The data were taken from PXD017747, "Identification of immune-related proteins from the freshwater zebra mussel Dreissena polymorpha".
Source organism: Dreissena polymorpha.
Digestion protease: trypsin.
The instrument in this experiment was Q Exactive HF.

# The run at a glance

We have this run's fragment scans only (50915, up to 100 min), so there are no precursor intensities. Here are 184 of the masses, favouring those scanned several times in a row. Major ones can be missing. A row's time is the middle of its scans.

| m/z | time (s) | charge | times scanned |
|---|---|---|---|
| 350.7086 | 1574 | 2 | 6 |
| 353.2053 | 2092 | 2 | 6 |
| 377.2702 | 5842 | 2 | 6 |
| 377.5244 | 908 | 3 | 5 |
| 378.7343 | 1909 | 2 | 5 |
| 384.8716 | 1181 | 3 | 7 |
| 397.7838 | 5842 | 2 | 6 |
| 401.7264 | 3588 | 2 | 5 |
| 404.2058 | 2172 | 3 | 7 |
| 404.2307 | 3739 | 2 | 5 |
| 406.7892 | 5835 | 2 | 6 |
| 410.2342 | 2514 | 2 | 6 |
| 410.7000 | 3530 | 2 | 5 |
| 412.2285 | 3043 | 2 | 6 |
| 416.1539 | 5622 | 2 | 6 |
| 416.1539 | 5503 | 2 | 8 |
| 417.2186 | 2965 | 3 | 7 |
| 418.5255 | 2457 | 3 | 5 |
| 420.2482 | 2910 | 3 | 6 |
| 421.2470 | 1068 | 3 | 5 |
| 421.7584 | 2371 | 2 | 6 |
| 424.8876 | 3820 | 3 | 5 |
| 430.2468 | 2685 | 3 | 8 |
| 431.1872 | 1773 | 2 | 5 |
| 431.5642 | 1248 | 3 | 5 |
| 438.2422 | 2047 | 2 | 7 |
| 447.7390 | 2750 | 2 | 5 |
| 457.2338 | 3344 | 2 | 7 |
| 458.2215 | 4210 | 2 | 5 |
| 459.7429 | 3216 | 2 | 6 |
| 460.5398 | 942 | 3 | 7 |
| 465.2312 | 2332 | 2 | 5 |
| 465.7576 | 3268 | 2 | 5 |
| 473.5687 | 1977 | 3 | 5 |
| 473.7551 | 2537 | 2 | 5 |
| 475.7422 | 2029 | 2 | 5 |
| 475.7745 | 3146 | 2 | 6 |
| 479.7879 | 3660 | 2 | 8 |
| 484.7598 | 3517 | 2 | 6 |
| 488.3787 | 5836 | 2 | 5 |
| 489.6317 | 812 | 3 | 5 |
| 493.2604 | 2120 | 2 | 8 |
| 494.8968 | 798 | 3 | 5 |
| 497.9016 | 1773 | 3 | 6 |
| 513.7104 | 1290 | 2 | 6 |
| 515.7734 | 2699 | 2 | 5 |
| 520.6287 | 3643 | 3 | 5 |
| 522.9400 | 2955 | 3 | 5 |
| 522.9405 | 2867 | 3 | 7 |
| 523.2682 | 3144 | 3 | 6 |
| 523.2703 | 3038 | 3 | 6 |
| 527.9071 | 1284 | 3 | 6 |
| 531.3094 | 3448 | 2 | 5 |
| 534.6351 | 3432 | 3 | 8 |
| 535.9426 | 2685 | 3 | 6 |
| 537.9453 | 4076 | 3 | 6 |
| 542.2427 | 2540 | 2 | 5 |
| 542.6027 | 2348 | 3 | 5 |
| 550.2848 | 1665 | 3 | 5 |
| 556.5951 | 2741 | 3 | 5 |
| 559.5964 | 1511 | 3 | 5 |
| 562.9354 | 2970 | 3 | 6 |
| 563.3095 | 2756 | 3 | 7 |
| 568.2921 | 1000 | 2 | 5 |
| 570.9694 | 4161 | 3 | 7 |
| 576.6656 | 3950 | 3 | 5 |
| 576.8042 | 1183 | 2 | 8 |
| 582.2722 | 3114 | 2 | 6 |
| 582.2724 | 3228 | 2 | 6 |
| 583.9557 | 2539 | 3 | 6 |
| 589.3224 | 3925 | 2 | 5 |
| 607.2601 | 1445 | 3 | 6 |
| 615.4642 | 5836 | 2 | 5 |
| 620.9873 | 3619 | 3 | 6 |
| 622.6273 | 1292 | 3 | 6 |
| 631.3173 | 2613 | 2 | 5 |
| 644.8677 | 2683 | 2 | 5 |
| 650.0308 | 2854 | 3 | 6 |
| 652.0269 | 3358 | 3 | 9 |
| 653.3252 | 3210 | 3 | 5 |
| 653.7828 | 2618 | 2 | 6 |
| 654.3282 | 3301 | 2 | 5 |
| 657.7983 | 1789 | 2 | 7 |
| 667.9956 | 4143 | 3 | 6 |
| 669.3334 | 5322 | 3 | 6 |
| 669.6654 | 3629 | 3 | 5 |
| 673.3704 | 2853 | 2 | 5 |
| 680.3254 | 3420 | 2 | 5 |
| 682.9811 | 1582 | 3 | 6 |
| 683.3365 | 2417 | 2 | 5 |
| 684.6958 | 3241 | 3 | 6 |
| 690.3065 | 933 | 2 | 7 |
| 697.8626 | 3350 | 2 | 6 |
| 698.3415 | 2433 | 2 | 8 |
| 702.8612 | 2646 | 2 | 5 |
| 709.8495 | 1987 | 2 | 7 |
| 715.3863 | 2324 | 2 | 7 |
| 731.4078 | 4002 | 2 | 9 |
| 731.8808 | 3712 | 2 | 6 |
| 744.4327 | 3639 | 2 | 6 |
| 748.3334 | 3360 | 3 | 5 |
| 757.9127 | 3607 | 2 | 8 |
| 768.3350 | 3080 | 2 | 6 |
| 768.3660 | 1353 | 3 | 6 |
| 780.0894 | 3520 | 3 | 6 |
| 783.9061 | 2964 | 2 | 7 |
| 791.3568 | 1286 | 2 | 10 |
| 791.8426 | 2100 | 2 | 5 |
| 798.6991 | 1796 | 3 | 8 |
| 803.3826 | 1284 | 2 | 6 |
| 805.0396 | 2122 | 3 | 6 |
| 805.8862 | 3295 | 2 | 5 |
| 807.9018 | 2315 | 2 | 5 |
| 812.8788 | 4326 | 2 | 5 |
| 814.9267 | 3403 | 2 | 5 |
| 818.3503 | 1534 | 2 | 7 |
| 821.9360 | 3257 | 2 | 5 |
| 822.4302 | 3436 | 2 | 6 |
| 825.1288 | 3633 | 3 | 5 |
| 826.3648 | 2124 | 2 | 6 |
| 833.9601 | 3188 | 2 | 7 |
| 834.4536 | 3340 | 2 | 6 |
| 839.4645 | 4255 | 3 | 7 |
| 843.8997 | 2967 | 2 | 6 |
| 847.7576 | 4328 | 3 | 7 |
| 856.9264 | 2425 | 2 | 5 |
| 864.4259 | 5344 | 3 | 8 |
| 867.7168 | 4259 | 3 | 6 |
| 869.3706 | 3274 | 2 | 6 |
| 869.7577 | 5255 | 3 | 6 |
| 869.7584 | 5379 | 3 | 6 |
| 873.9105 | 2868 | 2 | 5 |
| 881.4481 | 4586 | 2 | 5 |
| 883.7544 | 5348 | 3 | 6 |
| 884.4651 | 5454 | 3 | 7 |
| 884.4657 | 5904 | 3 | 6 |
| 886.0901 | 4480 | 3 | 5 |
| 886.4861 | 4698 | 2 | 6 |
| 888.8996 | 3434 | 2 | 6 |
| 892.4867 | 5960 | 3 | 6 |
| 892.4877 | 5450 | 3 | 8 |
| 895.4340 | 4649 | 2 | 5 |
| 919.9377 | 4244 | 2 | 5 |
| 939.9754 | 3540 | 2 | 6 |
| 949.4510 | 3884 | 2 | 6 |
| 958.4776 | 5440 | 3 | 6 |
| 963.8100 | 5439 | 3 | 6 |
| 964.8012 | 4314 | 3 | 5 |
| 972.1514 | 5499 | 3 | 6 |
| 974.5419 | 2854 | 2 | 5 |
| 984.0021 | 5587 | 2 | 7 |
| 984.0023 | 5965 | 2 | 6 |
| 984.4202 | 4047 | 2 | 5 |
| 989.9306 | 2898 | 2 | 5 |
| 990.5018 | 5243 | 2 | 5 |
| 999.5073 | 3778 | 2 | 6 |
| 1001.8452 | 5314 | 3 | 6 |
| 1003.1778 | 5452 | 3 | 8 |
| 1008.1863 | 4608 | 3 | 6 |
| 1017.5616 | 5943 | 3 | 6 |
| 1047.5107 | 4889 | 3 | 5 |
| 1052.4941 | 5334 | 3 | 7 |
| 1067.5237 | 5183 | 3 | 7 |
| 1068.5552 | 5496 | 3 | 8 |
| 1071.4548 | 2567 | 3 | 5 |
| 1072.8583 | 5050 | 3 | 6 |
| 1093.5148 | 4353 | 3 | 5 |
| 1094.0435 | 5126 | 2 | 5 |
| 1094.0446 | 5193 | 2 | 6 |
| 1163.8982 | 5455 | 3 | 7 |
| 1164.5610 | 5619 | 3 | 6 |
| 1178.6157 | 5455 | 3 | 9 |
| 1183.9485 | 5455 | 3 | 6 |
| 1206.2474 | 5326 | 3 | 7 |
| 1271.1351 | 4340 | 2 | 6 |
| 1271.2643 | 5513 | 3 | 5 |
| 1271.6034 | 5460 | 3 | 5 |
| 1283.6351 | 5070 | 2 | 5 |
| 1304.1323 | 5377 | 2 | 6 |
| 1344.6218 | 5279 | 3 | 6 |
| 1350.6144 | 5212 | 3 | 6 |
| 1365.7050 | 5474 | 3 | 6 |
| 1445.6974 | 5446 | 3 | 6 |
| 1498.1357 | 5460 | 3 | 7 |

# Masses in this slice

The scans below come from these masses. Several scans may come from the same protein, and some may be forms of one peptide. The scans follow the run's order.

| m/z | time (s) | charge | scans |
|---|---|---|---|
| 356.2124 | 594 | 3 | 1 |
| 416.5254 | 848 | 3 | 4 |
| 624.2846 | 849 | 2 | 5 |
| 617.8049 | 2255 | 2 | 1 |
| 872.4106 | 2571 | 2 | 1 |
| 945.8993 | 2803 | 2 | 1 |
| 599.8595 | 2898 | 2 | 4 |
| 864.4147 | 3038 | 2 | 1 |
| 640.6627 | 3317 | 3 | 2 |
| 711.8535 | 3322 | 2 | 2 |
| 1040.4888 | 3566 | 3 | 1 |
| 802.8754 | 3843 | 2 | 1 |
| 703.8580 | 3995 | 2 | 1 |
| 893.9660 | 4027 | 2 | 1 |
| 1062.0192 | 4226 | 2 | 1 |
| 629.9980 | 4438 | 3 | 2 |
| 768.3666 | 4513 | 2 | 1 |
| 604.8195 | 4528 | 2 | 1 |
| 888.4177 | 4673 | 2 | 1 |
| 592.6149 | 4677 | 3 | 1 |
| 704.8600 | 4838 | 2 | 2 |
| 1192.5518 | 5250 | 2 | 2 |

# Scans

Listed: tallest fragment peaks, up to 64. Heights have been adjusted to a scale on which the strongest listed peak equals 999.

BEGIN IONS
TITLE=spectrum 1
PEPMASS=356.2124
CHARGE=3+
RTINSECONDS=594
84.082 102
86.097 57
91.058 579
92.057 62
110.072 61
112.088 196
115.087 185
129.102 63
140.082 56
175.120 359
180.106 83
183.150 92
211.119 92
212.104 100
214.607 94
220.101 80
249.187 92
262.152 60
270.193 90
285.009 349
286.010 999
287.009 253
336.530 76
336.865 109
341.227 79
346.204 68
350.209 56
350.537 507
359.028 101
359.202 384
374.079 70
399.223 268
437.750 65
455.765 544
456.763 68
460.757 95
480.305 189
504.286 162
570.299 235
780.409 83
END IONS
Peak annotations: y8++ 455.77, p-NH3+++ 350.54, y3+ 359.20, y1+ 175.12, y7++ 399.22, y5+ 570.30, immonium R-NH3 112.09, b4-NH3+ 480.31, PN internal 212.10, b2+ 270.19, y7-NH3+ 780.41, y3++ 180.11, b3+ 341.23, b6-NH3++ 346.20, b8-H2O++ 437.75, y2+ 262.15, immonium L/I 86.10, p-H2O+++ 350.21
Possible identities: {"RIARPNPSR": "99%"}
From: Alpha-2-macroglobulin bait region domain-containing protein (DPMN_036569, A0A9D4MBR8)

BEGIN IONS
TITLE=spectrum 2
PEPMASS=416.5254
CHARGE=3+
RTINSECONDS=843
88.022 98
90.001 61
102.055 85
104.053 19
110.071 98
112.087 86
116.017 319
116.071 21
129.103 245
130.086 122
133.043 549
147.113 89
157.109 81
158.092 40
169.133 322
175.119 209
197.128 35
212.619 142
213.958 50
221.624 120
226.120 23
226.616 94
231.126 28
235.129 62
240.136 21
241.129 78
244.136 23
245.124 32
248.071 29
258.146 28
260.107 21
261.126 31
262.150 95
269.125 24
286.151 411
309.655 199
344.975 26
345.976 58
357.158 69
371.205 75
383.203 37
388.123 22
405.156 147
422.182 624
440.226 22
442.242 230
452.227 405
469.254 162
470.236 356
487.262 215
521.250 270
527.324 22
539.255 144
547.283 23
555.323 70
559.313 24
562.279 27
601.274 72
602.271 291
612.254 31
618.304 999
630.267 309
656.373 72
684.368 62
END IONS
Peak annotations: y5+ 618.30, y3+ 422.18, immonium C(cam) 133.04, b2+ 286.15, b4-H2O+ 452.23, b4+ 470.24, PV-CO internal 169.13, b5+ 630.27, a5+ 602.27, y4+ 521.25, a4+ 442.24, y1+ 175.12, y5++ 309.66, y3-NH3+ 405.16, y2+ 262.15, b4-H2O++ 226.62, immonium R-NH3 112.09, immonium E 102.06, y1-H2O+ 157.11, y5-NH3+ 601.27, C(cam)PV internal 357.16, y1-NH3+ 158.09, b3+ 383.20, PV internal 197.13, y2-NH3+ 245.12, y4++ 261.13, b5-H2O+ 612.25, SC(cam) internal 248.07, b2-NH3+ 269.13, VC(cam) internal 260.11
Possible identities: {"REPSC(cam)PVC(cam)SR": "99%"}
From: C1q domain-containing protein (DPMN_190362, A0A9D4IBW5)

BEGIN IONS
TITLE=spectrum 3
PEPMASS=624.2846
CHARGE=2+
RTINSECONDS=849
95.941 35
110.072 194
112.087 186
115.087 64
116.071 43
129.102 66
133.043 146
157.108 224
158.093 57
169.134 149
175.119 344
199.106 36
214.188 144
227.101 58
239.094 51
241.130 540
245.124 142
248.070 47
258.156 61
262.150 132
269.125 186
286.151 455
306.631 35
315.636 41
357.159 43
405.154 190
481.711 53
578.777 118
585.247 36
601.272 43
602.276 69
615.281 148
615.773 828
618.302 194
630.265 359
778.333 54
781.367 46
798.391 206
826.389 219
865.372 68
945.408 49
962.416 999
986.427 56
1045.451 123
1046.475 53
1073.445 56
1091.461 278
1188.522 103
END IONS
The same neutral mass as scan 2, in a different charge state and at about the same time. Shared peaks include that scan's b2+, b5+, y1+, y2+ and y5+.
Peak annotations: y8+ 962.42, p-NH3++ 615.77, b2+ 286.15, b5+ 630.27, y1+ 175.12, y9+ 1091.46, y1-H2O+ 157.11, b7+ 826.39, a7+ 798.39, y5+ 618.30, y3-NH3+ 405.15, immonium R-NH3 112.09, b2-NH3+ 269.13, p-H2O++ 615.28, immonium C(cam) 133.04, y2-NH3+ 245.12, y2+ 262.15, a9+ 1045.45, y7+ 865.37, a2+ 258.16, EP internal 227.10, y1-NH3+ 158.09, b9+ 1073.45, y6+ 778.33, y8++ 481.71, SC(cam) internal 248.07, C(cam)PV internal 357.16, y5-NH3+ 601.27, b5++ 315.64, EP-CO internal 199.11, b5-H2O++ 306.63
Possible identities: {"REPSC(cam)PVC(cam)SR": "99%"}
From: C1q domain-containing protein (DPMN_190362, A0A9D4IBW5)

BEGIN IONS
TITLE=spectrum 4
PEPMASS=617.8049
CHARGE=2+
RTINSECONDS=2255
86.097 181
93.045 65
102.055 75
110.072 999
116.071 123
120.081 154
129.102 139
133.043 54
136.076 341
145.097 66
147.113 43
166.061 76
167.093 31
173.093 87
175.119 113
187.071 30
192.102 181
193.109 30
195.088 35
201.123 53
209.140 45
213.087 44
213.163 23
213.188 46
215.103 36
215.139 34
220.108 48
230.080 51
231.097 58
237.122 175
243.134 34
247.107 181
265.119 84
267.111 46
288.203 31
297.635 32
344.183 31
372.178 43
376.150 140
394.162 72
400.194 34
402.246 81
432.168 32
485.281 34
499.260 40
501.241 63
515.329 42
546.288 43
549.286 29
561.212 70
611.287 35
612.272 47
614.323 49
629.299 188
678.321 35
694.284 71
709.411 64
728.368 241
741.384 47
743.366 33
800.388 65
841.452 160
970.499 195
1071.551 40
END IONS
Peak annotations: immonium Y 136.08, y7+ 728.37, y9+ 970.50, y6+ 629.30, immonium L/I 86.10, b2-H2O+ 247.11, a2+ 237.12, y8+ 841.45, b3-H2O+ 376.15, y1+ 116.07, y2+ 173.09, b2+ 265.12, immonium E 102.06, b3+ 394.16, y5+ 501.24, y6-NH3+ 612.27, y10+ 1071.55, VQRN(deam) internal 499.26, QRN(deam) internal 400.19, TEL internal 344.18
Possible identities: {"YTELVQRN(deam)GGP": "90%"}
From: Uncharacterized protein (DPMN_109762, A0A9D4KAV0)

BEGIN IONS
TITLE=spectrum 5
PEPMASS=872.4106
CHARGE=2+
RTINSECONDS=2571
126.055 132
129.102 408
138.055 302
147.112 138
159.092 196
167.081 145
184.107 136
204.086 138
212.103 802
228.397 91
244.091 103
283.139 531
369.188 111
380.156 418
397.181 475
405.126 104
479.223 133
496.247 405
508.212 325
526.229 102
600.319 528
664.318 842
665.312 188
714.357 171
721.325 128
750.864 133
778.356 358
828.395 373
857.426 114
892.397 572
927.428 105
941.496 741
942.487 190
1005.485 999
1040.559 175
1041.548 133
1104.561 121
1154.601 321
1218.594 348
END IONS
Peak annotations: y8+ 1005.49, y5+ 664.32, y7+ 892.40, PNA internal 283.14, y5-CH4SO+ 600.32, NPNA internal 397.18, y1-H2O+ 129.10, PNANV internal 496.25, y6+ 778.36, y10+ 1218.59, b5-H2O+ 508.21, y10-CH4SO+ 1154.60, y9-CH4SO+ 1040.56, y6-CH4SO+ 714.36, y1+ 147.11, y13++ 750.86, b7-H2O+ 721.33, y9+ 1104.56, PC(cam)M(ox) internal 405.13, b2+ 244.09, b5+ 526.23
Possible identities: {"ENPNANVINNPC(cam)M(ox)LK": "99%"}
From: Uncharacterized protein (DPMN_109762, A0A9D4KAV0)

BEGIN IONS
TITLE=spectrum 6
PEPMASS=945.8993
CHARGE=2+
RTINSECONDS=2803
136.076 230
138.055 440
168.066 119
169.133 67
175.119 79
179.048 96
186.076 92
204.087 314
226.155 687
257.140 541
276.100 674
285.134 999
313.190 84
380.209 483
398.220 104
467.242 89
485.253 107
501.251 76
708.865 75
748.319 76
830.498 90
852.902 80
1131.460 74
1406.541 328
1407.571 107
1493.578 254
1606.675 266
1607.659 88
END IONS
Peak annotations: b2+ 285.13, PK internal 226.16, y2+ 276.10, a2+ 257.14, b3-H2O+ 380.21, y12+ 1406.54, y14+ 1606.68, y13+ 1493.58, b4+ 485.25, b3+ 398.22, y1+ 179.05, b4-H2O+ 467.24, SPK internal 313.19, y6+ 748.32, y4+ 501.25
Possible identities: {"HFLSPADDEMC(cam)SPKPC(cam)": "90%"}
From: Uncharacterized protein (DPMN_109762, A0A9D4KAV0)

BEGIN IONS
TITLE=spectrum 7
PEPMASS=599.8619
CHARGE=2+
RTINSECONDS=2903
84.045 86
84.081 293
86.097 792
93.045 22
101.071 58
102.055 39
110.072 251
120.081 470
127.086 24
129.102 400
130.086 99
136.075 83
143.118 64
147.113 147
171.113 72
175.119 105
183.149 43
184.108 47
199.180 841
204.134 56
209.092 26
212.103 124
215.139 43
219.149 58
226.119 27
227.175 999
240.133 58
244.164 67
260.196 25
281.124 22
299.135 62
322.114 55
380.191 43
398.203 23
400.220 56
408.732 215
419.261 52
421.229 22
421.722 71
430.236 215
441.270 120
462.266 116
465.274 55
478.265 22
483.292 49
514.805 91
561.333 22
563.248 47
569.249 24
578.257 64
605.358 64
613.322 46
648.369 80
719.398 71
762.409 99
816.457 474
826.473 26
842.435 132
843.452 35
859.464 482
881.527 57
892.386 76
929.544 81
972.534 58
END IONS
Peak annotations: b2+ 227.18, a2+ 199.18, immonium L/I 86.10, y8+ 859.46, y1-H2O+ 129.10, immonium K-NH3 84.08, y8++ 430.24, y1+ 147.11, y8-NH3+ 842.44, PN internal 212.10, y4+ 462.27, y1-NH3+ 130.09, y7+ 762.41, y6+ 648.37, y8-NH3++ 421.72, PNS internal 299.14, y2+ 204.13, PN-CO internal 184.11, PNSV internal 398.20, y5+ 561.33, y8-H2O++ 421.23, y9-NH3++ 478.27, PNS-H2O internal 281.12
Possible identities: {"LIIPNSVSK(carb)GK": "85%", "none of these": "15%"}
From: Alpha-2-macroglobulin bait region domain-containing protein (DPMN_036569, A0A9D4MBR8)

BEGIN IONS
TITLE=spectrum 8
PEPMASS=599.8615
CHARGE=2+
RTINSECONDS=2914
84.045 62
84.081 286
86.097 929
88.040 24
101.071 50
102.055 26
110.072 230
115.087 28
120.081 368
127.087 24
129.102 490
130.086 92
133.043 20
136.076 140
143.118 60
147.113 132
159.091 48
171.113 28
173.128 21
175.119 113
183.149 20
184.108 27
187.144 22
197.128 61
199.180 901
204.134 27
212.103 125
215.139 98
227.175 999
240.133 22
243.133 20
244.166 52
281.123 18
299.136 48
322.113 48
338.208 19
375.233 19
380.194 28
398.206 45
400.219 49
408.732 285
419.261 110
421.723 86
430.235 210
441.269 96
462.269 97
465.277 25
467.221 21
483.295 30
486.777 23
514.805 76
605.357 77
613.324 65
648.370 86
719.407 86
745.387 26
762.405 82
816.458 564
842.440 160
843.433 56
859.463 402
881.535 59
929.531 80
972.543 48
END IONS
Same precursor as scan 7 and at about the same time. Recurring here: scan 7's b2+, y1+, y2+, y4+, y6+, y7+, y8+ and y8++.
Peak annotations: b2+ 227.18, immonium L/I 86.10, a2+ 199.18, y1-H2O+ 129.10, y8+ 859.46, immonium K-NH3 84.08, y8++ 430.24, y8-NH3+ 842.44, y1+ 147.11, PN internal 212.10, y4+ 462.27, y1-NH3+ 130.09, y6+ 648.37, y8-NH3++ 421.72, y7+ 762.41, PNS internal 299.14, y9+ 972.54, PNSV internal 398.21, PN-CO internal 184.11, y2+ 204.13, y7-NH3+ 745.39, y9++ 486.78, y3+ 375.23, PNS-H2O internal 281.12
Possible identities: {"LIIPNSVSK(carb)GK": "90%"}
From: Alpha-2-macroglobulin bait region domain-containing protein (DPMN_036569, A0A9D4MBR8)

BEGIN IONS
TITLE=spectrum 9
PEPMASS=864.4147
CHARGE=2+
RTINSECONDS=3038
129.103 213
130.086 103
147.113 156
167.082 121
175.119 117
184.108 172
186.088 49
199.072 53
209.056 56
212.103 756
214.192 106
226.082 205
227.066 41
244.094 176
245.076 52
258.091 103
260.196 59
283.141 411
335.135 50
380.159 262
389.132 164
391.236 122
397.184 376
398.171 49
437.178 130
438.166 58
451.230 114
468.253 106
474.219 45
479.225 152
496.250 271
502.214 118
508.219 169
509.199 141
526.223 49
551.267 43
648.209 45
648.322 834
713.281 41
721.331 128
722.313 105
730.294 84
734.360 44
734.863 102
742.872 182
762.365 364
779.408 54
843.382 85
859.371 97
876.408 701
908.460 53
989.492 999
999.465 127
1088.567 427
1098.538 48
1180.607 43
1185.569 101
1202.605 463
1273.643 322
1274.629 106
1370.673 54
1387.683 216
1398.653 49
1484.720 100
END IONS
Against scan 5, this peptide measures about 15.99 Da lighter. Recurring here: that scan's b2+, b5+ and y1+. Shifted by that mass: that scan's y5+ to 648.32, y6+ to 762.37, y7+ to 876.41, y8+ to 989.49, y9+ to 1088.57.
Peak annotations: y8+ 989.49, y5+ 648.32, NP internal 212.10, y7+ 876.41, y10+ 1202.61, y9+ 1088.57, PNA internal 283.14, NPNA internal 397.18, y6+ 762.37, y11+ 1273.64, PNANV internal 496.25, y12+ 1387.68, y1-H2O+ 129.10, b2-H2O+ 226.08, y13++ 742.87, b2+ 244.09, NP-CO internal 184.11, b5-H2O+ 508.22, PC(cam)M internal 389.13, y1+ 147.11, b5-NH3+ 509.20, b4-H2O+ 437.18, b7-H2O+ 721.33, y3+ 391.24, PC(cam)ML internal 502.21, b7-NH3+ 722.31, y1-NH3+ 130.09, PC(cam) internal 258.09, y10-NH3+ 1185.57, y2+ 260.20, b4-NH3+ 438.17, NA internal 186.09, b5+ 526.22, y13-NH3++ 734.36, y4+ 551.27, b2-NH3+ 227.07
Possible identities: {"ENPNANVINNPC(cam)MLK": "99%"}
From: Uncharacterized protein (DPMN_109762, A0A9D4KAV0)

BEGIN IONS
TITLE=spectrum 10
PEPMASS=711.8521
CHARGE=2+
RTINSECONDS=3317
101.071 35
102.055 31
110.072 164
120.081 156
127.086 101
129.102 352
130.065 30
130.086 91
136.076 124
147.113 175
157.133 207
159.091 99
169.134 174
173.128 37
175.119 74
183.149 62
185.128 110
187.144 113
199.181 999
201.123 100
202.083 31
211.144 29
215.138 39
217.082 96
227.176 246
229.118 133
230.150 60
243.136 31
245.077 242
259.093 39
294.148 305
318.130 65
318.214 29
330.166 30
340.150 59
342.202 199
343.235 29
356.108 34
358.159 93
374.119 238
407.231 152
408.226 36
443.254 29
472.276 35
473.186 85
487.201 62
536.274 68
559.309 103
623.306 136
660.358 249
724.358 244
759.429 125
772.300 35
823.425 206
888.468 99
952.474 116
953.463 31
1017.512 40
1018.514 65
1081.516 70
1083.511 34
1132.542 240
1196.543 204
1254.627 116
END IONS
Peak annotations: a2+ 199.18, y1-H2O+ 129.10, y2+ 294.15, y6-CH4SO+ 660.36, b2+ 227.18, y6+ 724.36, DE internal 245.08, y10-CH4SO+ 1132.54, DEE internal 374.12, y7+ 823.43, y10+ 1196.54, b3+ 342.20, y1+ 147.11, y3+ 407.23, y5+ 623.31, LD internal 229.12, y7-CH4SO+ 759.43, y8+ 952.47, y5-CH4SO+ 559.31, VT internal 201.12, y8-CH4SO+ 888.47, SE internal 217.08, LDE internal 358.16, y1-NH3+ 130.09, DEEV internal 473.19, y9+ 1081.52, y4+ 536.27, TSE internal 318.13, LDEE internal 487.20, y2-CH4SO+ 230.15, LDE-H2O internal 340.15, y9-CH4SO+ 1017.51, EE internal 259.09, EI-CO internal 215.14, VT-CO internal 173.13, y4-CH4SO+ 472.28, DEE-H2O internal 356.11, immonium E 102.06, EI internal 243.14, EVT internal 330.17, y3-CH4SO+ 343.24
Possible identities: {"LLDEEVTSEIM(ox)K": "99%"}
From: Uncharacterized protein (DPMN_109762, A0A9D4KAV0)

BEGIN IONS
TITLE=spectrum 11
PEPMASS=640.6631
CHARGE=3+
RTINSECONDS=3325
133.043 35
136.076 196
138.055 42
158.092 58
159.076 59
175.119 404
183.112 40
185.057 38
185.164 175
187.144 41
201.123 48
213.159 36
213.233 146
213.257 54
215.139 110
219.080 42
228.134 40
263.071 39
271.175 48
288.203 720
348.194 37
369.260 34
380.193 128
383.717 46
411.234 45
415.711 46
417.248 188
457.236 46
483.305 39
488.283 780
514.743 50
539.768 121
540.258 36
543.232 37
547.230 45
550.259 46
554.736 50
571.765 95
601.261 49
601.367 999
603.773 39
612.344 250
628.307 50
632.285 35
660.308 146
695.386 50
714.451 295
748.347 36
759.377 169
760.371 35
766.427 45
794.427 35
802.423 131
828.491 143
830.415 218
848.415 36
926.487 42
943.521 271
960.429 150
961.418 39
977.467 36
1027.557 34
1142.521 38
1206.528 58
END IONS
Peak annotations: y5+ 601.37, y4+ 488.28, y2+ 288.20, y1+ 175.12, y6+ 714.45, y8+ 943.52, b5+ 612.34, b7+ 830.42, y3+ 417.25, a2+ 185.16, b6+ 759.38, b8-NH3+ 960.43, b11++ 660.31, y7+ 828.49, a7+ 802.42, b6++ 380.19, y1-NH3+ 158.09, b10+ 1206.53, b6-CH4SO+ 695.39, y2-NH3+ 271.18, b7++ 415.71, RNEM(ox) internal 547.23, M(ox)A internal 219.08, y8-NH3+ 926.49, NL internal 228.13, M(ox)D internal 263.07, b4+ 483.31, b10++ 603.77, b10-CH4SO+ 1142.52, b8+ 977.47, b2+ 213.16, b3+ 369.26
Possible identities: {"VLRNEM(ox)AM(ox)DNLLAEIR": "99%"}
From: C1q domain-containing protein (DPMN_190362, A0A9D4IBW5)

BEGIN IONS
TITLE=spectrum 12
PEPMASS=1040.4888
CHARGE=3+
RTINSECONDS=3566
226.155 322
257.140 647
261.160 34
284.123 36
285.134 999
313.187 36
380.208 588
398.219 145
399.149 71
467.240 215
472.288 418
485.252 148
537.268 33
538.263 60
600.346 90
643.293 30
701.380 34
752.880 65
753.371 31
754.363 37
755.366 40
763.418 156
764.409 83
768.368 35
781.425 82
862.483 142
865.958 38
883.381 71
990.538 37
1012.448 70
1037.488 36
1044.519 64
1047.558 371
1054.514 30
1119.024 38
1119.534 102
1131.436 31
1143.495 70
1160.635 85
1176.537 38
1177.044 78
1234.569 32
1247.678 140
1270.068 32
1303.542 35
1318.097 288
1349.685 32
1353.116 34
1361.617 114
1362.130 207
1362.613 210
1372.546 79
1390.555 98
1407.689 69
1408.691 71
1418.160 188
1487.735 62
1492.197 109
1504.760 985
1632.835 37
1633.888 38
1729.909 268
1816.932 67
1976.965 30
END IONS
Compared with scan 6, this peptide measures about 1228.66 Da heavier. Shared peaks include that scan's b2+, b3+ and b4+. Shifted by that mass: scan 6's y1+ to 1407.69 (y12+ here), y2+ to 1504.76 (y13+ here), y4+ to 1729.91 (y15+ here), y6+ to 1976.97 (y17+ here).
Peak annotations: b2+ 285.13, y13+ 1504.76, a2+ 257.14, b3-H2O+ 380.21, y4+ 472.29, y9+ 1047.56, PK internal 226.16, y23++ 1318.10, y15+ 1729.91, b4-H2O+ 467.24, y24++ M+1 1362.13, y25++ 1418.16, y6+ 763.42, b4+ 485.25, b3+ 398.22, y7+ 862.48, y11+ 1247.68, y24++ 1361.62, b12+ 1390.56, y5+ 600.35, y10+ 1160.64, b12-H2O+ 1372.55, y20++ M+1 1177.04, y12+ M+1 1408.69, b8+ 883.38, PADD internal 399.15, b9+ 1012.45, b10+ 1143.50, y12+ 1407.69, y16+ 1816.93, y13++ 752.88, y13-NH3+ 1487.74, y19++ 1119.02, y20++ 1176.54, y14+ 1632.84, y8+ 990.54, SPK internal 313.19, PAD internal 284.12, b7+ 768.37, y24-NH3++ 1353.12, FL internal 261.16, y18++ 1054.51, y17+ 1976.97
Possible identities: {"HFLSPADDEMC(cam)SPKPC(cam)SIGQVYQPSIR": "99%"}
From: Uncharacterized protein (DPMN_109762, A0A9D4KAV0)

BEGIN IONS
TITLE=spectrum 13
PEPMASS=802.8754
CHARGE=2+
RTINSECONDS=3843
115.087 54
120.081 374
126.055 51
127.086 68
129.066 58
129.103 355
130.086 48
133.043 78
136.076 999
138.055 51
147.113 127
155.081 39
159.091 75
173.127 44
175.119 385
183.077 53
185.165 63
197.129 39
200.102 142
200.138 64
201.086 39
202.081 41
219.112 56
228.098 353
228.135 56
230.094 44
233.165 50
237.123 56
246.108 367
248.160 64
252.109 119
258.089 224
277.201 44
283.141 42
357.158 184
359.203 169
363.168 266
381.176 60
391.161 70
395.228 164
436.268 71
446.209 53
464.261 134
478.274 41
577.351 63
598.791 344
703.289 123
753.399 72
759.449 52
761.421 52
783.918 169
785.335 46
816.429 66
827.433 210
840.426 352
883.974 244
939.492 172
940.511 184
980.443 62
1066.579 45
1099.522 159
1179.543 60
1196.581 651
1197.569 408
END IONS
Peak annotations: immonium Y 136.08, y10+ 1196.58, immonium F 120.08, b3+ 246.11, y1-H2O+ 129.10, b3-H2O+ 228.10, y7+ 840.43, y10++ 598.79, PC(cam) internal 258.09, PC(cam)V internal 357.16, y8+ 939.49, y3+ 395.23, y9+ 1099.52, y1+ 147.11, PC(cam)VSMQ internal 703.29, immonium C(cam) 133.04, y6+ 753.40, b4-H2O+ 391.16, QV-CO internal 200.14, y2+ 248.16, y10-NH3+ 1179.54, QV internal 228.14, VSMQ internal 446.21, y1-NH3+ 130.09, PC(cam)-CO internal 230.09
Possible identities: {"SGTYPC(cam)VSMQVFTK": "99%"}
From: C1q domain-containing protein (DPMN_190362, A0A9D4IBW5)

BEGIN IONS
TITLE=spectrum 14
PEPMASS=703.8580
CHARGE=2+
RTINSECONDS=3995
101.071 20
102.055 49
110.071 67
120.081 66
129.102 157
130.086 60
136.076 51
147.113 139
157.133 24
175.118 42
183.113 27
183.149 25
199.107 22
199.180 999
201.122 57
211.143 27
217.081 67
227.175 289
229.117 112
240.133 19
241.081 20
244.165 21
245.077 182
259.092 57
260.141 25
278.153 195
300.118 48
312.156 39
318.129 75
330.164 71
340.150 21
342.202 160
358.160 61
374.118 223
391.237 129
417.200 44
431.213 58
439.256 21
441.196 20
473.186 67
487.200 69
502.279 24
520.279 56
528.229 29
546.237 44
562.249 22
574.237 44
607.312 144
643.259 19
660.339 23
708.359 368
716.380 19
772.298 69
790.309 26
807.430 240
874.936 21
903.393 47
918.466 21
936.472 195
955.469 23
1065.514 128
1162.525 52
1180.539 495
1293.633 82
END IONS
Relative to scan 10, this peptide measures about 15.99 Da lighter. Recurring here: scan 10's b2+, b3+ and y1+. Moved by the same mass: that scan's y2+ to 278.15, y3+ to 391.24, y4+ to 520.28, y5+ to 607.31, y6+ to 708.36.
Peak annotations: a2+ 199.18, y10+ 1180.54, y6+ 708.36, b2+ 227.18, y7+ 807.43, DEE internal 374.12, y8+ 936.47, y2+ 278.15, DE internal 245.08, b3+ 342.20, y1-H2O+ 129.10, y5+ 607.31, y1+ 147.11, y3+ 391.24, y9+ 1065.51, LD internal 229.12, y11+ 1293.63, TSE internal 318.13, EVT internal 330.16, LDEE internal 487.20, DEEV internal 473.19, SE internal 217.08, LDE internal 358.16, y1-NH3+ 130.09, TSEI internal 431.21, EE internal 259.09, VT internal 201.12, y4+ 520.28, y10-H2O+ 1162.53, immonium E 102.06, TSE-H2O internal 300.12, EVTS internal 417.20, EVT-H2O internal 312.16, VT-H2O internal 183.11, y2-H2O+ 260.14, y8-H2O+ 918.47, LDE-H2O internal 340.15, EE-H2O internal 241.08
Possible identities: {"LLDEEVTSEIMK": "99%"}
From: Uncharacterized protein (DPMN_109762, A0A9D4KAV0)

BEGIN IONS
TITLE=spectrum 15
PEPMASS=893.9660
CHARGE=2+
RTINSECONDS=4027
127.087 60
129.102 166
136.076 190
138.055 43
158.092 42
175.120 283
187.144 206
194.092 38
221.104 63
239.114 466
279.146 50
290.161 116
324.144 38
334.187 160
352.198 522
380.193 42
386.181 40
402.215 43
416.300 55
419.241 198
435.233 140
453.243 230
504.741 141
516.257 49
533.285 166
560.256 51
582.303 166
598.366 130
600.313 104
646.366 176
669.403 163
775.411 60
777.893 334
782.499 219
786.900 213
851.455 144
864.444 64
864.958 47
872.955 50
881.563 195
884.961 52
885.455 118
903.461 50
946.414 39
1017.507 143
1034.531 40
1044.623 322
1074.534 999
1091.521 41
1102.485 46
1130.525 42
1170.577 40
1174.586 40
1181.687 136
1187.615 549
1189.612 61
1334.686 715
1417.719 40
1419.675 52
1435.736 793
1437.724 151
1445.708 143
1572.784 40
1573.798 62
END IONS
Peak annotations: y9+ 1074.53, y12+ 1435.74, y11+ 1334.69, y10+ 1187.62, b3+ 352.20, HT internal 239.11, y13-H2O++ 777.89, y1+ 175.12, b4+ 453.24, y13++ 786.90, a2+ 187.14, y3+ 419.24, y5+ 646.37, b5-H2O+ 582.30, y4+ 533.29, b3-H2O+ 334.19, y8+ 1017.51, b4-H2O+ 435.23, p-NH3++ 885.46, b5+ 600.31, HT-H2O internal 221.10, y13+ M+1 1573.80, y6+ 775.41, p-H2O++ 884.96, y7+ 903.46, y4-NH3+ 516.26, y3-NH3+ 402.22, y1-NH3+ 158.09, HTF internal 386.18, y12-H2O+ 1417.72, y13+ 1572.78
Possible identities: {"TIHTFLGNQELNPFR": "99%"}
From: Uncharacterized protein (DPMN_109762, A0A9D4KAV0)

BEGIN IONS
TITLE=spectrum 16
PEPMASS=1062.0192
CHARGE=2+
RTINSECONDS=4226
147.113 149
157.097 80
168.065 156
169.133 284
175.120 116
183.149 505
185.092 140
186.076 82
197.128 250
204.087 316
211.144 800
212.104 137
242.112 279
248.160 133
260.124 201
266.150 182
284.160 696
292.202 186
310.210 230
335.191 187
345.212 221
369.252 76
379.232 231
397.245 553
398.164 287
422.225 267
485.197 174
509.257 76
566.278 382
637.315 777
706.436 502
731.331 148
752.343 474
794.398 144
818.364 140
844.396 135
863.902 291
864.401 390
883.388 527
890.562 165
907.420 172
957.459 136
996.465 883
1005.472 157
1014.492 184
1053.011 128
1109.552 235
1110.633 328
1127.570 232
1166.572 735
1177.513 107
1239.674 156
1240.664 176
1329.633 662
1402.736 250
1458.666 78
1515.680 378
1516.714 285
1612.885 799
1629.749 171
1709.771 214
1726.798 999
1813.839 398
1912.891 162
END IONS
Peak annotations: y17+ 1726.80, y10+ 996.47, b2+ 211.14, y7+ 637.32, y12+ 1166.57, PVS internal 284.16, y13+ 1329.63, b4+ 397.25, y9+ 883.39, a2+ 183.15, y8+ 752.34, y18+ 1813.84, y17++ M+1 864.40, y6+ 566.28, y15+ 1515.68, y17++ 863.90, PNGE internal 398.16, PV-CO internal 169.13, y4+ 422.23, PV internal 197.13, y11+ 1109.55, b11+ 1127.57, b4-H2O+ 379.23, b3+ 310.21, y17-NH3+ 1709.77, y3+ 335.19, b3-H2O+ 292.20, b10+ 1014.49, PVS-H2O internal 266.15, b12+ 1240.66, y18++ 907.42, y16+ 1629.75, y19+ 1912.89, y20++ 1005.47, y1+ 147.11, b8+ 794.40, SP internal 185.09, PN internal 212.10, b9+ 957.46, y2+ 248.16, p-H2O++ 1053.01, SP-CO internal 157.10, y14+ 1458.67, y5+ 509.26, a4+ 369.25
Possible identities: {"LPVSPNGEYGILMDAGSSSTK": "99%"}
From: Uncharacterized protein (DPMN_109762, A0A9D4KAV0)

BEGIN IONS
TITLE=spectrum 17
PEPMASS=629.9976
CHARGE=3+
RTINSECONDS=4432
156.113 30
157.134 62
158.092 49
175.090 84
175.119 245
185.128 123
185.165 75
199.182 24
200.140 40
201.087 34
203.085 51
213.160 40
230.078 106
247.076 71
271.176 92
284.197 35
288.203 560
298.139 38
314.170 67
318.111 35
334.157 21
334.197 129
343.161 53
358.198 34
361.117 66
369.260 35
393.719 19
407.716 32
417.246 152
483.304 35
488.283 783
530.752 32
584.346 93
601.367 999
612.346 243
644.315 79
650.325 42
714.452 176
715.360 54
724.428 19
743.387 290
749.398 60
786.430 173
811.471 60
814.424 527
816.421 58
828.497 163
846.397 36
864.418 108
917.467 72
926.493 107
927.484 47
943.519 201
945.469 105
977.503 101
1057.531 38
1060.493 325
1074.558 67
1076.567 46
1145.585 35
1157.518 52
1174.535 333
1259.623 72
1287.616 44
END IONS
Against scan 11, the neutral mass is about 32.00 Da lighter. The peaks in common include scan 11's y1+, y2+, y3+, y4+, y5+, y6+, y7+ and y8+. Shifted by that mass, divided by the ion's charge: scan 11's b8+ to 945.47, b10+ to 1174.54, b11++ to 644.32.
Peak annotations: y5+ 601.37, y4+ 488.28, y2+ 288.20, b7+ 814.42, b10+ 1174.54, b9+ 1060.49, b6+ 743.39, y1+ 175.12, b5+ 612.35, y8+ 943.52, y6+ 714.45, a7+ 786.43, y7+ 828.50, y3+ 417.25, LA internal 185.13, y8-NH3+ 926.49, DN internal 230.08, b8+ 945.47, y5-NH3+ 584.35, y2-NH3+ 271.18, MA-CO internal 175.09, b11++ 644.32, a2+ 185.17, a8+ 917.47, y11-NH3+ 1259.62, MD internal 247.08, LAE internal 314.17, y9+ 1074.56, MDN internal 361.12, LA-CO internal 157.13, y7-NH3+ 811.47, DNL internal 343.16, b10-NH3+ 1157.52, MA internal 203.09, y1-NH3+ 158.09, b11+ 1287.62, b2+ 213.16, y9-NH3+ 1057.53, AMD internal 318.11, b4+ 483.30, b3+ 369.26, AE internal 201.09, b9++ 530.75, b7++ 407.72
Possible identities: {"VLRNEMAMDNLLAEIR": "99%"}
From: C1q domain-containing protein (DPMN_190362, A0A9D4IBW5)

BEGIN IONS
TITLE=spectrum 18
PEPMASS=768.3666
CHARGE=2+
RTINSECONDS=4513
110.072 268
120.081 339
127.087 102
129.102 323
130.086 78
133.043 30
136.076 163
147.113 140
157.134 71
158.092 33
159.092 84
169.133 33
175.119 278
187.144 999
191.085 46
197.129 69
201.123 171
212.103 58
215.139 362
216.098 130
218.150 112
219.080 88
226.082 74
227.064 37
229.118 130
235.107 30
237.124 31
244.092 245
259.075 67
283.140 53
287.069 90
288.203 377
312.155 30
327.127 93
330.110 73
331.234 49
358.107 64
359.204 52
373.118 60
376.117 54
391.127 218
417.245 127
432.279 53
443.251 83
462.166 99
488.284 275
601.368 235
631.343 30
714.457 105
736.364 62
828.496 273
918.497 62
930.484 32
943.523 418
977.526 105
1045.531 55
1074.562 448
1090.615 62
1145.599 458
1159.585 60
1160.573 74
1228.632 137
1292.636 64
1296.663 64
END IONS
Relative to scan 11, this peptide measures about 384.25 Da lighter. The peaks in common include scan 11's y1+, y2+, y3+, y4+, y5+, y6+, y7+ and y8+.
Peak annotations: y10+ 1145.60, y9+ 1074.56, y8+ 943.52, y2+ 288.20, y1+ 175.12, y4+ 488.28, y7+ 828.50, b2+ 244.09, y5+ 601.37, b3+ 391.13, y11-CH4SO+ 1228.63, a2+ 216.10, y3+ 417.25, y6+ 714.46, b4+ 462.17, M(ox)A internal 219.08, b2-H2O+ 226.08, y11+ 1292.64, p-CH4SO++ 736.36, b3-H2O+ 373.12, M(ox)A-CO internal 191.09, b2-NH3+ 227.06, y1-NH3+ 158.09
Possible identities: {"NEM(ox)AMDNLLAEIR": "99%"}
From: C1q domain-containing protein (DPMN_190362, A0A9D4IBW5)

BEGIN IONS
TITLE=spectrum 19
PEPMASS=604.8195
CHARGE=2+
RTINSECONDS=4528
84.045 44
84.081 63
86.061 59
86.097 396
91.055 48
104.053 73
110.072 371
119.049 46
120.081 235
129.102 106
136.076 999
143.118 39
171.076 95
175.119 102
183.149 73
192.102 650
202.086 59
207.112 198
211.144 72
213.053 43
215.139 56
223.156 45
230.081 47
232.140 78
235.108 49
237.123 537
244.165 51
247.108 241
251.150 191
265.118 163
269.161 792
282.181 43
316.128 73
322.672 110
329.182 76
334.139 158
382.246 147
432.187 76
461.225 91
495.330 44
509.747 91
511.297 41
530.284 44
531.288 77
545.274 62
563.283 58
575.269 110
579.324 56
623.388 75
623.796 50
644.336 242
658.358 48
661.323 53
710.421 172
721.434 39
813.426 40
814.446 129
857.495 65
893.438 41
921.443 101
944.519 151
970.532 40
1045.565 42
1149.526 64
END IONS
Peak annotations: immonium Y 136.08, y2+ 269.16, a2+ 237.12, immonium L/I 86.10, immonium H 110.07, b2-H2O+ 247.11, immonium F 120.08, SF-CO internal 207.11, y2-H2O+ 251.15, y7+ 710.42, b2+ 265.12, b3-H2O+ 334.14, y9+ 944.52, y3+ 382.25, SGAL internal 329.18, y6+ 623.39, y8+ 857.50, SF internal 235.11, y4+ 495.33, y10+ 1045.57
Possible identities: {"YTSFSGALIHL": "99%"}
From: C1q domain-containing protein (DPMN_190362, A0A9D4IBW5)

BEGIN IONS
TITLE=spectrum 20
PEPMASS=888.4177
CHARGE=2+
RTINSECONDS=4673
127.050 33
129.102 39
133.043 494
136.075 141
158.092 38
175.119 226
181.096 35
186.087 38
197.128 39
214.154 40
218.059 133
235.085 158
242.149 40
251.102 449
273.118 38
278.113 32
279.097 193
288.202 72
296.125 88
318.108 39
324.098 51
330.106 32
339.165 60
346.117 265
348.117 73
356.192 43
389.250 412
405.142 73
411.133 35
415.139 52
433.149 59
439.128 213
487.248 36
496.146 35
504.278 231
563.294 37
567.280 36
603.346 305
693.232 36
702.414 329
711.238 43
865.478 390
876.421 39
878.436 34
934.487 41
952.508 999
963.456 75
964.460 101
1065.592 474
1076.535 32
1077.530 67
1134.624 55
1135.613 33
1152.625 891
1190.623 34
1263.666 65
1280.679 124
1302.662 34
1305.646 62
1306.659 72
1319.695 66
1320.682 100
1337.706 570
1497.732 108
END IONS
Peak annotations: y8+ 952.51, y10+ 1152.63, y12+ 1337.71, immonium C(cam) 133.04, y9+ 1065.59, a2+ 251.10, y3+ 389.25, y7+ 865.48, y6+ 702.41, y5+ 603.35, C(cam)GQ internal 346.12, y4+ 504.28, y1+ 175.12, b3+ 439.13, b2+ 279.10, immonium Y 136.08, C(cam)G internal 218.06, y11+ 1280.68, y13+ 1497.73, y12-NH3+ 1320.68, y2+ 288.20, y12-H2O+ 1319.70, y11-NH3+ 1263.67, C(cam)GQS internal 433.15, y10-H2O+ 1134.62, YC(cam) internal 324.10, b6+ 711.24, y1-NH3+ 158.09, GQ internal 186.09, GQS internal 273.12, y4-NH3+ 487.25, b6-H2O+ 693.23, a3+ 411.13, b4+ 496.15
Possible identities: {"DYC(cam)GQSLSYVVDTLR": "99%"}
From: Uncharacterized protein (DPMN_109762, A0A9D4KAV0)

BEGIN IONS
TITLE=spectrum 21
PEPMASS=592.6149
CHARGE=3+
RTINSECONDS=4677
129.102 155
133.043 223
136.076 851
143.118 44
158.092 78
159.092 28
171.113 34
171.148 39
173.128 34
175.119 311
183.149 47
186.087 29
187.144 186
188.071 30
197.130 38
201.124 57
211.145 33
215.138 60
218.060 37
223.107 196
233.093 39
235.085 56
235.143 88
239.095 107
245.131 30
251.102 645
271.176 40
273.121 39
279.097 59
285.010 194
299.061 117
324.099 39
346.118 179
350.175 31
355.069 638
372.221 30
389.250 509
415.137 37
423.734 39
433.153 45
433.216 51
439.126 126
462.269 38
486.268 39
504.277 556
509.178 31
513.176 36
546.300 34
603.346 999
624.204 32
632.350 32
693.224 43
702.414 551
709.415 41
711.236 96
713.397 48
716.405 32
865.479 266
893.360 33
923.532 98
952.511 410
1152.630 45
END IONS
The same neutral mass as scan 20, in a different charge state and at about the same time. Shared peaks include scan 20's y1+, y3+, y4+, y5+, y6+, y7+, y8+ and y10+.
Peak annotations: y5+ 603.35, immonium Y 136.08, a2+ 251.10, y4+ 504.28, y6+ 702.41, y3+ 389.25, y8+ 952.51, y1+ 175.12, y7+ 865.48, immonium C(cam) 133.04, TL-CO internal 187.14, C(cam)GQ internal 346.12, b3+ 439.13, b6+ 711.24, y1-NH3+ 158.09, TL internal 215.14, b2+ 279.10, SL internal 201.12, y10+ 1152.63, C(cam)GQS internal 433.15, b6-H2O+ 693.22, y2-NH3+ 271.18, y4-H2O+ 486.27, YC(cam) internal 324.10, GQS internal 273.12, TL-H2O internal 197.13, C(cam)G internal 218.06, SL-CO internal 173.13, b5+ 624.20, YC(cam)GQ internal 509.18, y3-NH3+ 372.22, GQ internal 186.09
Possible identities: {"DYC(cam)GQSLSYVVDTLR": "99%"}
From: Uncharacterized protein (DPMN_109762, A0A9D4KAV0)

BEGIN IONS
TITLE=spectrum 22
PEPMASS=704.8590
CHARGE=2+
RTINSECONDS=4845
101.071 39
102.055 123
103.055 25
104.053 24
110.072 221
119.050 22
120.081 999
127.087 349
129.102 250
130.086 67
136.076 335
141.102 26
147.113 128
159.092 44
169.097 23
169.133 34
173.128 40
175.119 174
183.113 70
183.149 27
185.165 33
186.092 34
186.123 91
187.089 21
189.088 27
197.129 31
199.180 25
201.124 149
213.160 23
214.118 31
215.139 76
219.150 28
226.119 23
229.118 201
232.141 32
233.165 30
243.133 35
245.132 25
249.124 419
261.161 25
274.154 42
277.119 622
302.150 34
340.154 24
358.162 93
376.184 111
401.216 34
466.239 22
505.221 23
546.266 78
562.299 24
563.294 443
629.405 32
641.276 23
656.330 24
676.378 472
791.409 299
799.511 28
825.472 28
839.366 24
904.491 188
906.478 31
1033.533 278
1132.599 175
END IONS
Peak annotations: immonium F 120.08, b2+ 277.12, y6+ 676.38, y5+ 563.29, a2+ 249.12, y7+ 791.41, y9+ 1033.53, EV internal 229.12, y8+ 904.49, y10+ 1132.60, y1+ 175.12, EV-CO internal 201.12, immonium E 102.06, b3+ 376.18, EVE internal 358.16, y5-NH3+ 546.27, EL-CO internal 215.14, EL internal 243.13, y2+ 232.14, y4+ 466.24
Possible identities: {"FEVELDLPSFGR": "70%", "FEVEIDLPSFGR": "30%"}
From: Alpha-2-macroglobulin bait region domain-containing protein (DPMN_036569, A0A9D4MBR8)

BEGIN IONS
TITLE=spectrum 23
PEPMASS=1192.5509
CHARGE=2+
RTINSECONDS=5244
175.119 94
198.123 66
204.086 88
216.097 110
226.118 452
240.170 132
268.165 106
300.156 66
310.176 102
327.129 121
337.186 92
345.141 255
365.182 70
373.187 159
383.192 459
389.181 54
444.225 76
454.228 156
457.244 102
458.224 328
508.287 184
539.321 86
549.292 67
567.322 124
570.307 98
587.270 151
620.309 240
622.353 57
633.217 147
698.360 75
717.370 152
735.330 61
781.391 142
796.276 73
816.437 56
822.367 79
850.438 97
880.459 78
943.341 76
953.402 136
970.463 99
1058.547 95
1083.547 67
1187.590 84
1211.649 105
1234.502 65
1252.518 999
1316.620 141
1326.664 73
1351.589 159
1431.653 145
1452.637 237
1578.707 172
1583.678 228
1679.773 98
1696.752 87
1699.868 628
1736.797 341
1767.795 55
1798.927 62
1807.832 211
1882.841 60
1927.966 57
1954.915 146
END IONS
Peak annotations: y10+ 1252.52, PGID internal 383.19, y4+ 620.31, y12+ 1452.64, y13+ 1583.68, y11+ 1351.59, PGIDA internal 454.23, PSDMSD internal 633.22, y7+ 953.40, PGI internal 268.17, y2+ 310.18, y3+ 457.24, y14+ 1696.75, y6+ 822.37, IDA internal 300.16, y10-H2O+ 1234.50, y5+ 735.33, y16+ 1882.84, y15+ 1767.80, b4+ 389.18
Possible identities: {"FSPGIDALMTVPSDMSDYFYK": "99%"}
From: Uncharacterized protein (DPMN_109762, A0A9D4KAV0)

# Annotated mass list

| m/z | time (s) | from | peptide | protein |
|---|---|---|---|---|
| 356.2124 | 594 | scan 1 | RIARPNPSR | Alpha-2-macroglobulin bait region domain-containing protein (A0A9D4MBR8) |
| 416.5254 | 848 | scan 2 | REPSC(cam)PVC(cam)SR | C1q domain-containing protein (A0A9D4IBW5) |
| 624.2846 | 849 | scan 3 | REPSC(cam)PVC(cam)SR | C1q domain-containing protein (A0A9D4IBW5) |
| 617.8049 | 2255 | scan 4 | YTELVQRN(deam)GGP | Uncharacterized protein (A0A9D4KAV0) |
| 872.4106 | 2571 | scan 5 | ENPNANVINNPC(cam)M(ox)LK | Uncharacterized protein (A0A9D4KAV0) |
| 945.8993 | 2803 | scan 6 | HFLSPADDEMC(cam)SPKPC(cam) | Uncharacterized protein (A0A9D4KAV0) |
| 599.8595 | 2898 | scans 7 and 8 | LIIPNSVSK(carb)GK | Alpha-2-macroglobulin bait region domain-containing protein (A0A9D4MBR8) |
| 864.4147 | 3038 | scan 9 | ENPNANVINNPC(cam)MLK | Uncharacterized protein (A0A9D4KAV0) |
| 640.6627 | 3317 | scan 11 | VLRNEM(ox)AM(ox)DNLLAEIR | C1q domain-containing protein (A0A9D4IBW5) |
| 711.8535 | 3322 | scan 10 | LLDEEVTSEIM(ox)K | Uncharacterized protein (A0A9D4KAV0) |
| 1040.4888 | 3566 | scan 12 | HFLSPADDEMC(cam)SPKPC(cam)SIGQVYQPSIR | Uncharacterized protein (A0A9D4KAV0) |
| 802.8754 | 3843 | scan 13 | SGTYPC(cam)VSMQVFTK | C1q domain-containing protein (A0A9D4IBW5) |
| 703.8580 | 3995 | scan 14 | LLDEEVTSEIMK | Uncharacterized protein (A0A9D4KAV0) |
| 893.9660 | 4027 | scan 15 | TIHTFLGNQELNPFR | Uncharacterized protein (A0A9D4KAV0) |
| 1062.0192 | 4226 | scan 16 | LPVSPNGEYGILMDAGSSSTK | Uncharacterized protein (A0A9D4KAV0) |
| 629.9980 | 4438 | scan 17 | VLRNEMAMDNLLAEIR | C1q domain-containing protein (A0A9D4IBW5) |
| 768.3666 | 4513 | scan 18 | NEM(ox)AMDNLLAEIR | C1q domain-containing protein (A0A9D4IBW5) |
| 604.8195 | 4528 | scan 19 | YTSFSGALIHL | C1q domain-containing protein (A0A9D4IBW5) |
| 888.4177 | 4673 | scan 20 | DYC(cam)GQSLSYVVDTLR | Uncharacterized protein (A0A9D4KAV0) |
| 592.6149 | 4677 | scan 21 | DYC(cam)GQSLSYVVDTLR | Uncharacterized protein (A0A9D4KAV0) |
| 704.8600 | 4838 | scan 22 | FEVELDLPSFGR (I or L uncertain) | Alpha-2-macroglobulin bait region domain-containing protein (A0A9D4MBR8) |
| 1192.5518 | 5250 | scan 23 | FSPGIDALMTVPSDMSDYFYK | Uncharacterized protein (A0A9D4KAV0) |

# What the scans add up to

- Scans 1, 7, 8 and 22: 3 peptides of Alpha-2-macroglobulin bait region domain-containing protein (DPMN_036569, A0A9D4MBR8). These scans cover residues 85-95, 228-239 and 415-423 of its 619 residues.
- Scans 2, 3, 11, 13, 17, 18 and 19: 5 peptides of C1q domain-containing protein (DPMN_190362, A0A9D4IBW5). These scans cover residues 7-16, 27-42, 200-213 and 239-249 of its 249 residues.
- Scans 4, 5, 6, 9, 10, 12, 14, 15, 16, 20, 21 and 23: 9 peptides of Uncharacterized protein (DPMN_109762, A0A9D4KAV0). These scans cover residues 18-38, 62-82, 111-137, 237-251, 281-307, 344-358 and 417-427 of its 427 residues.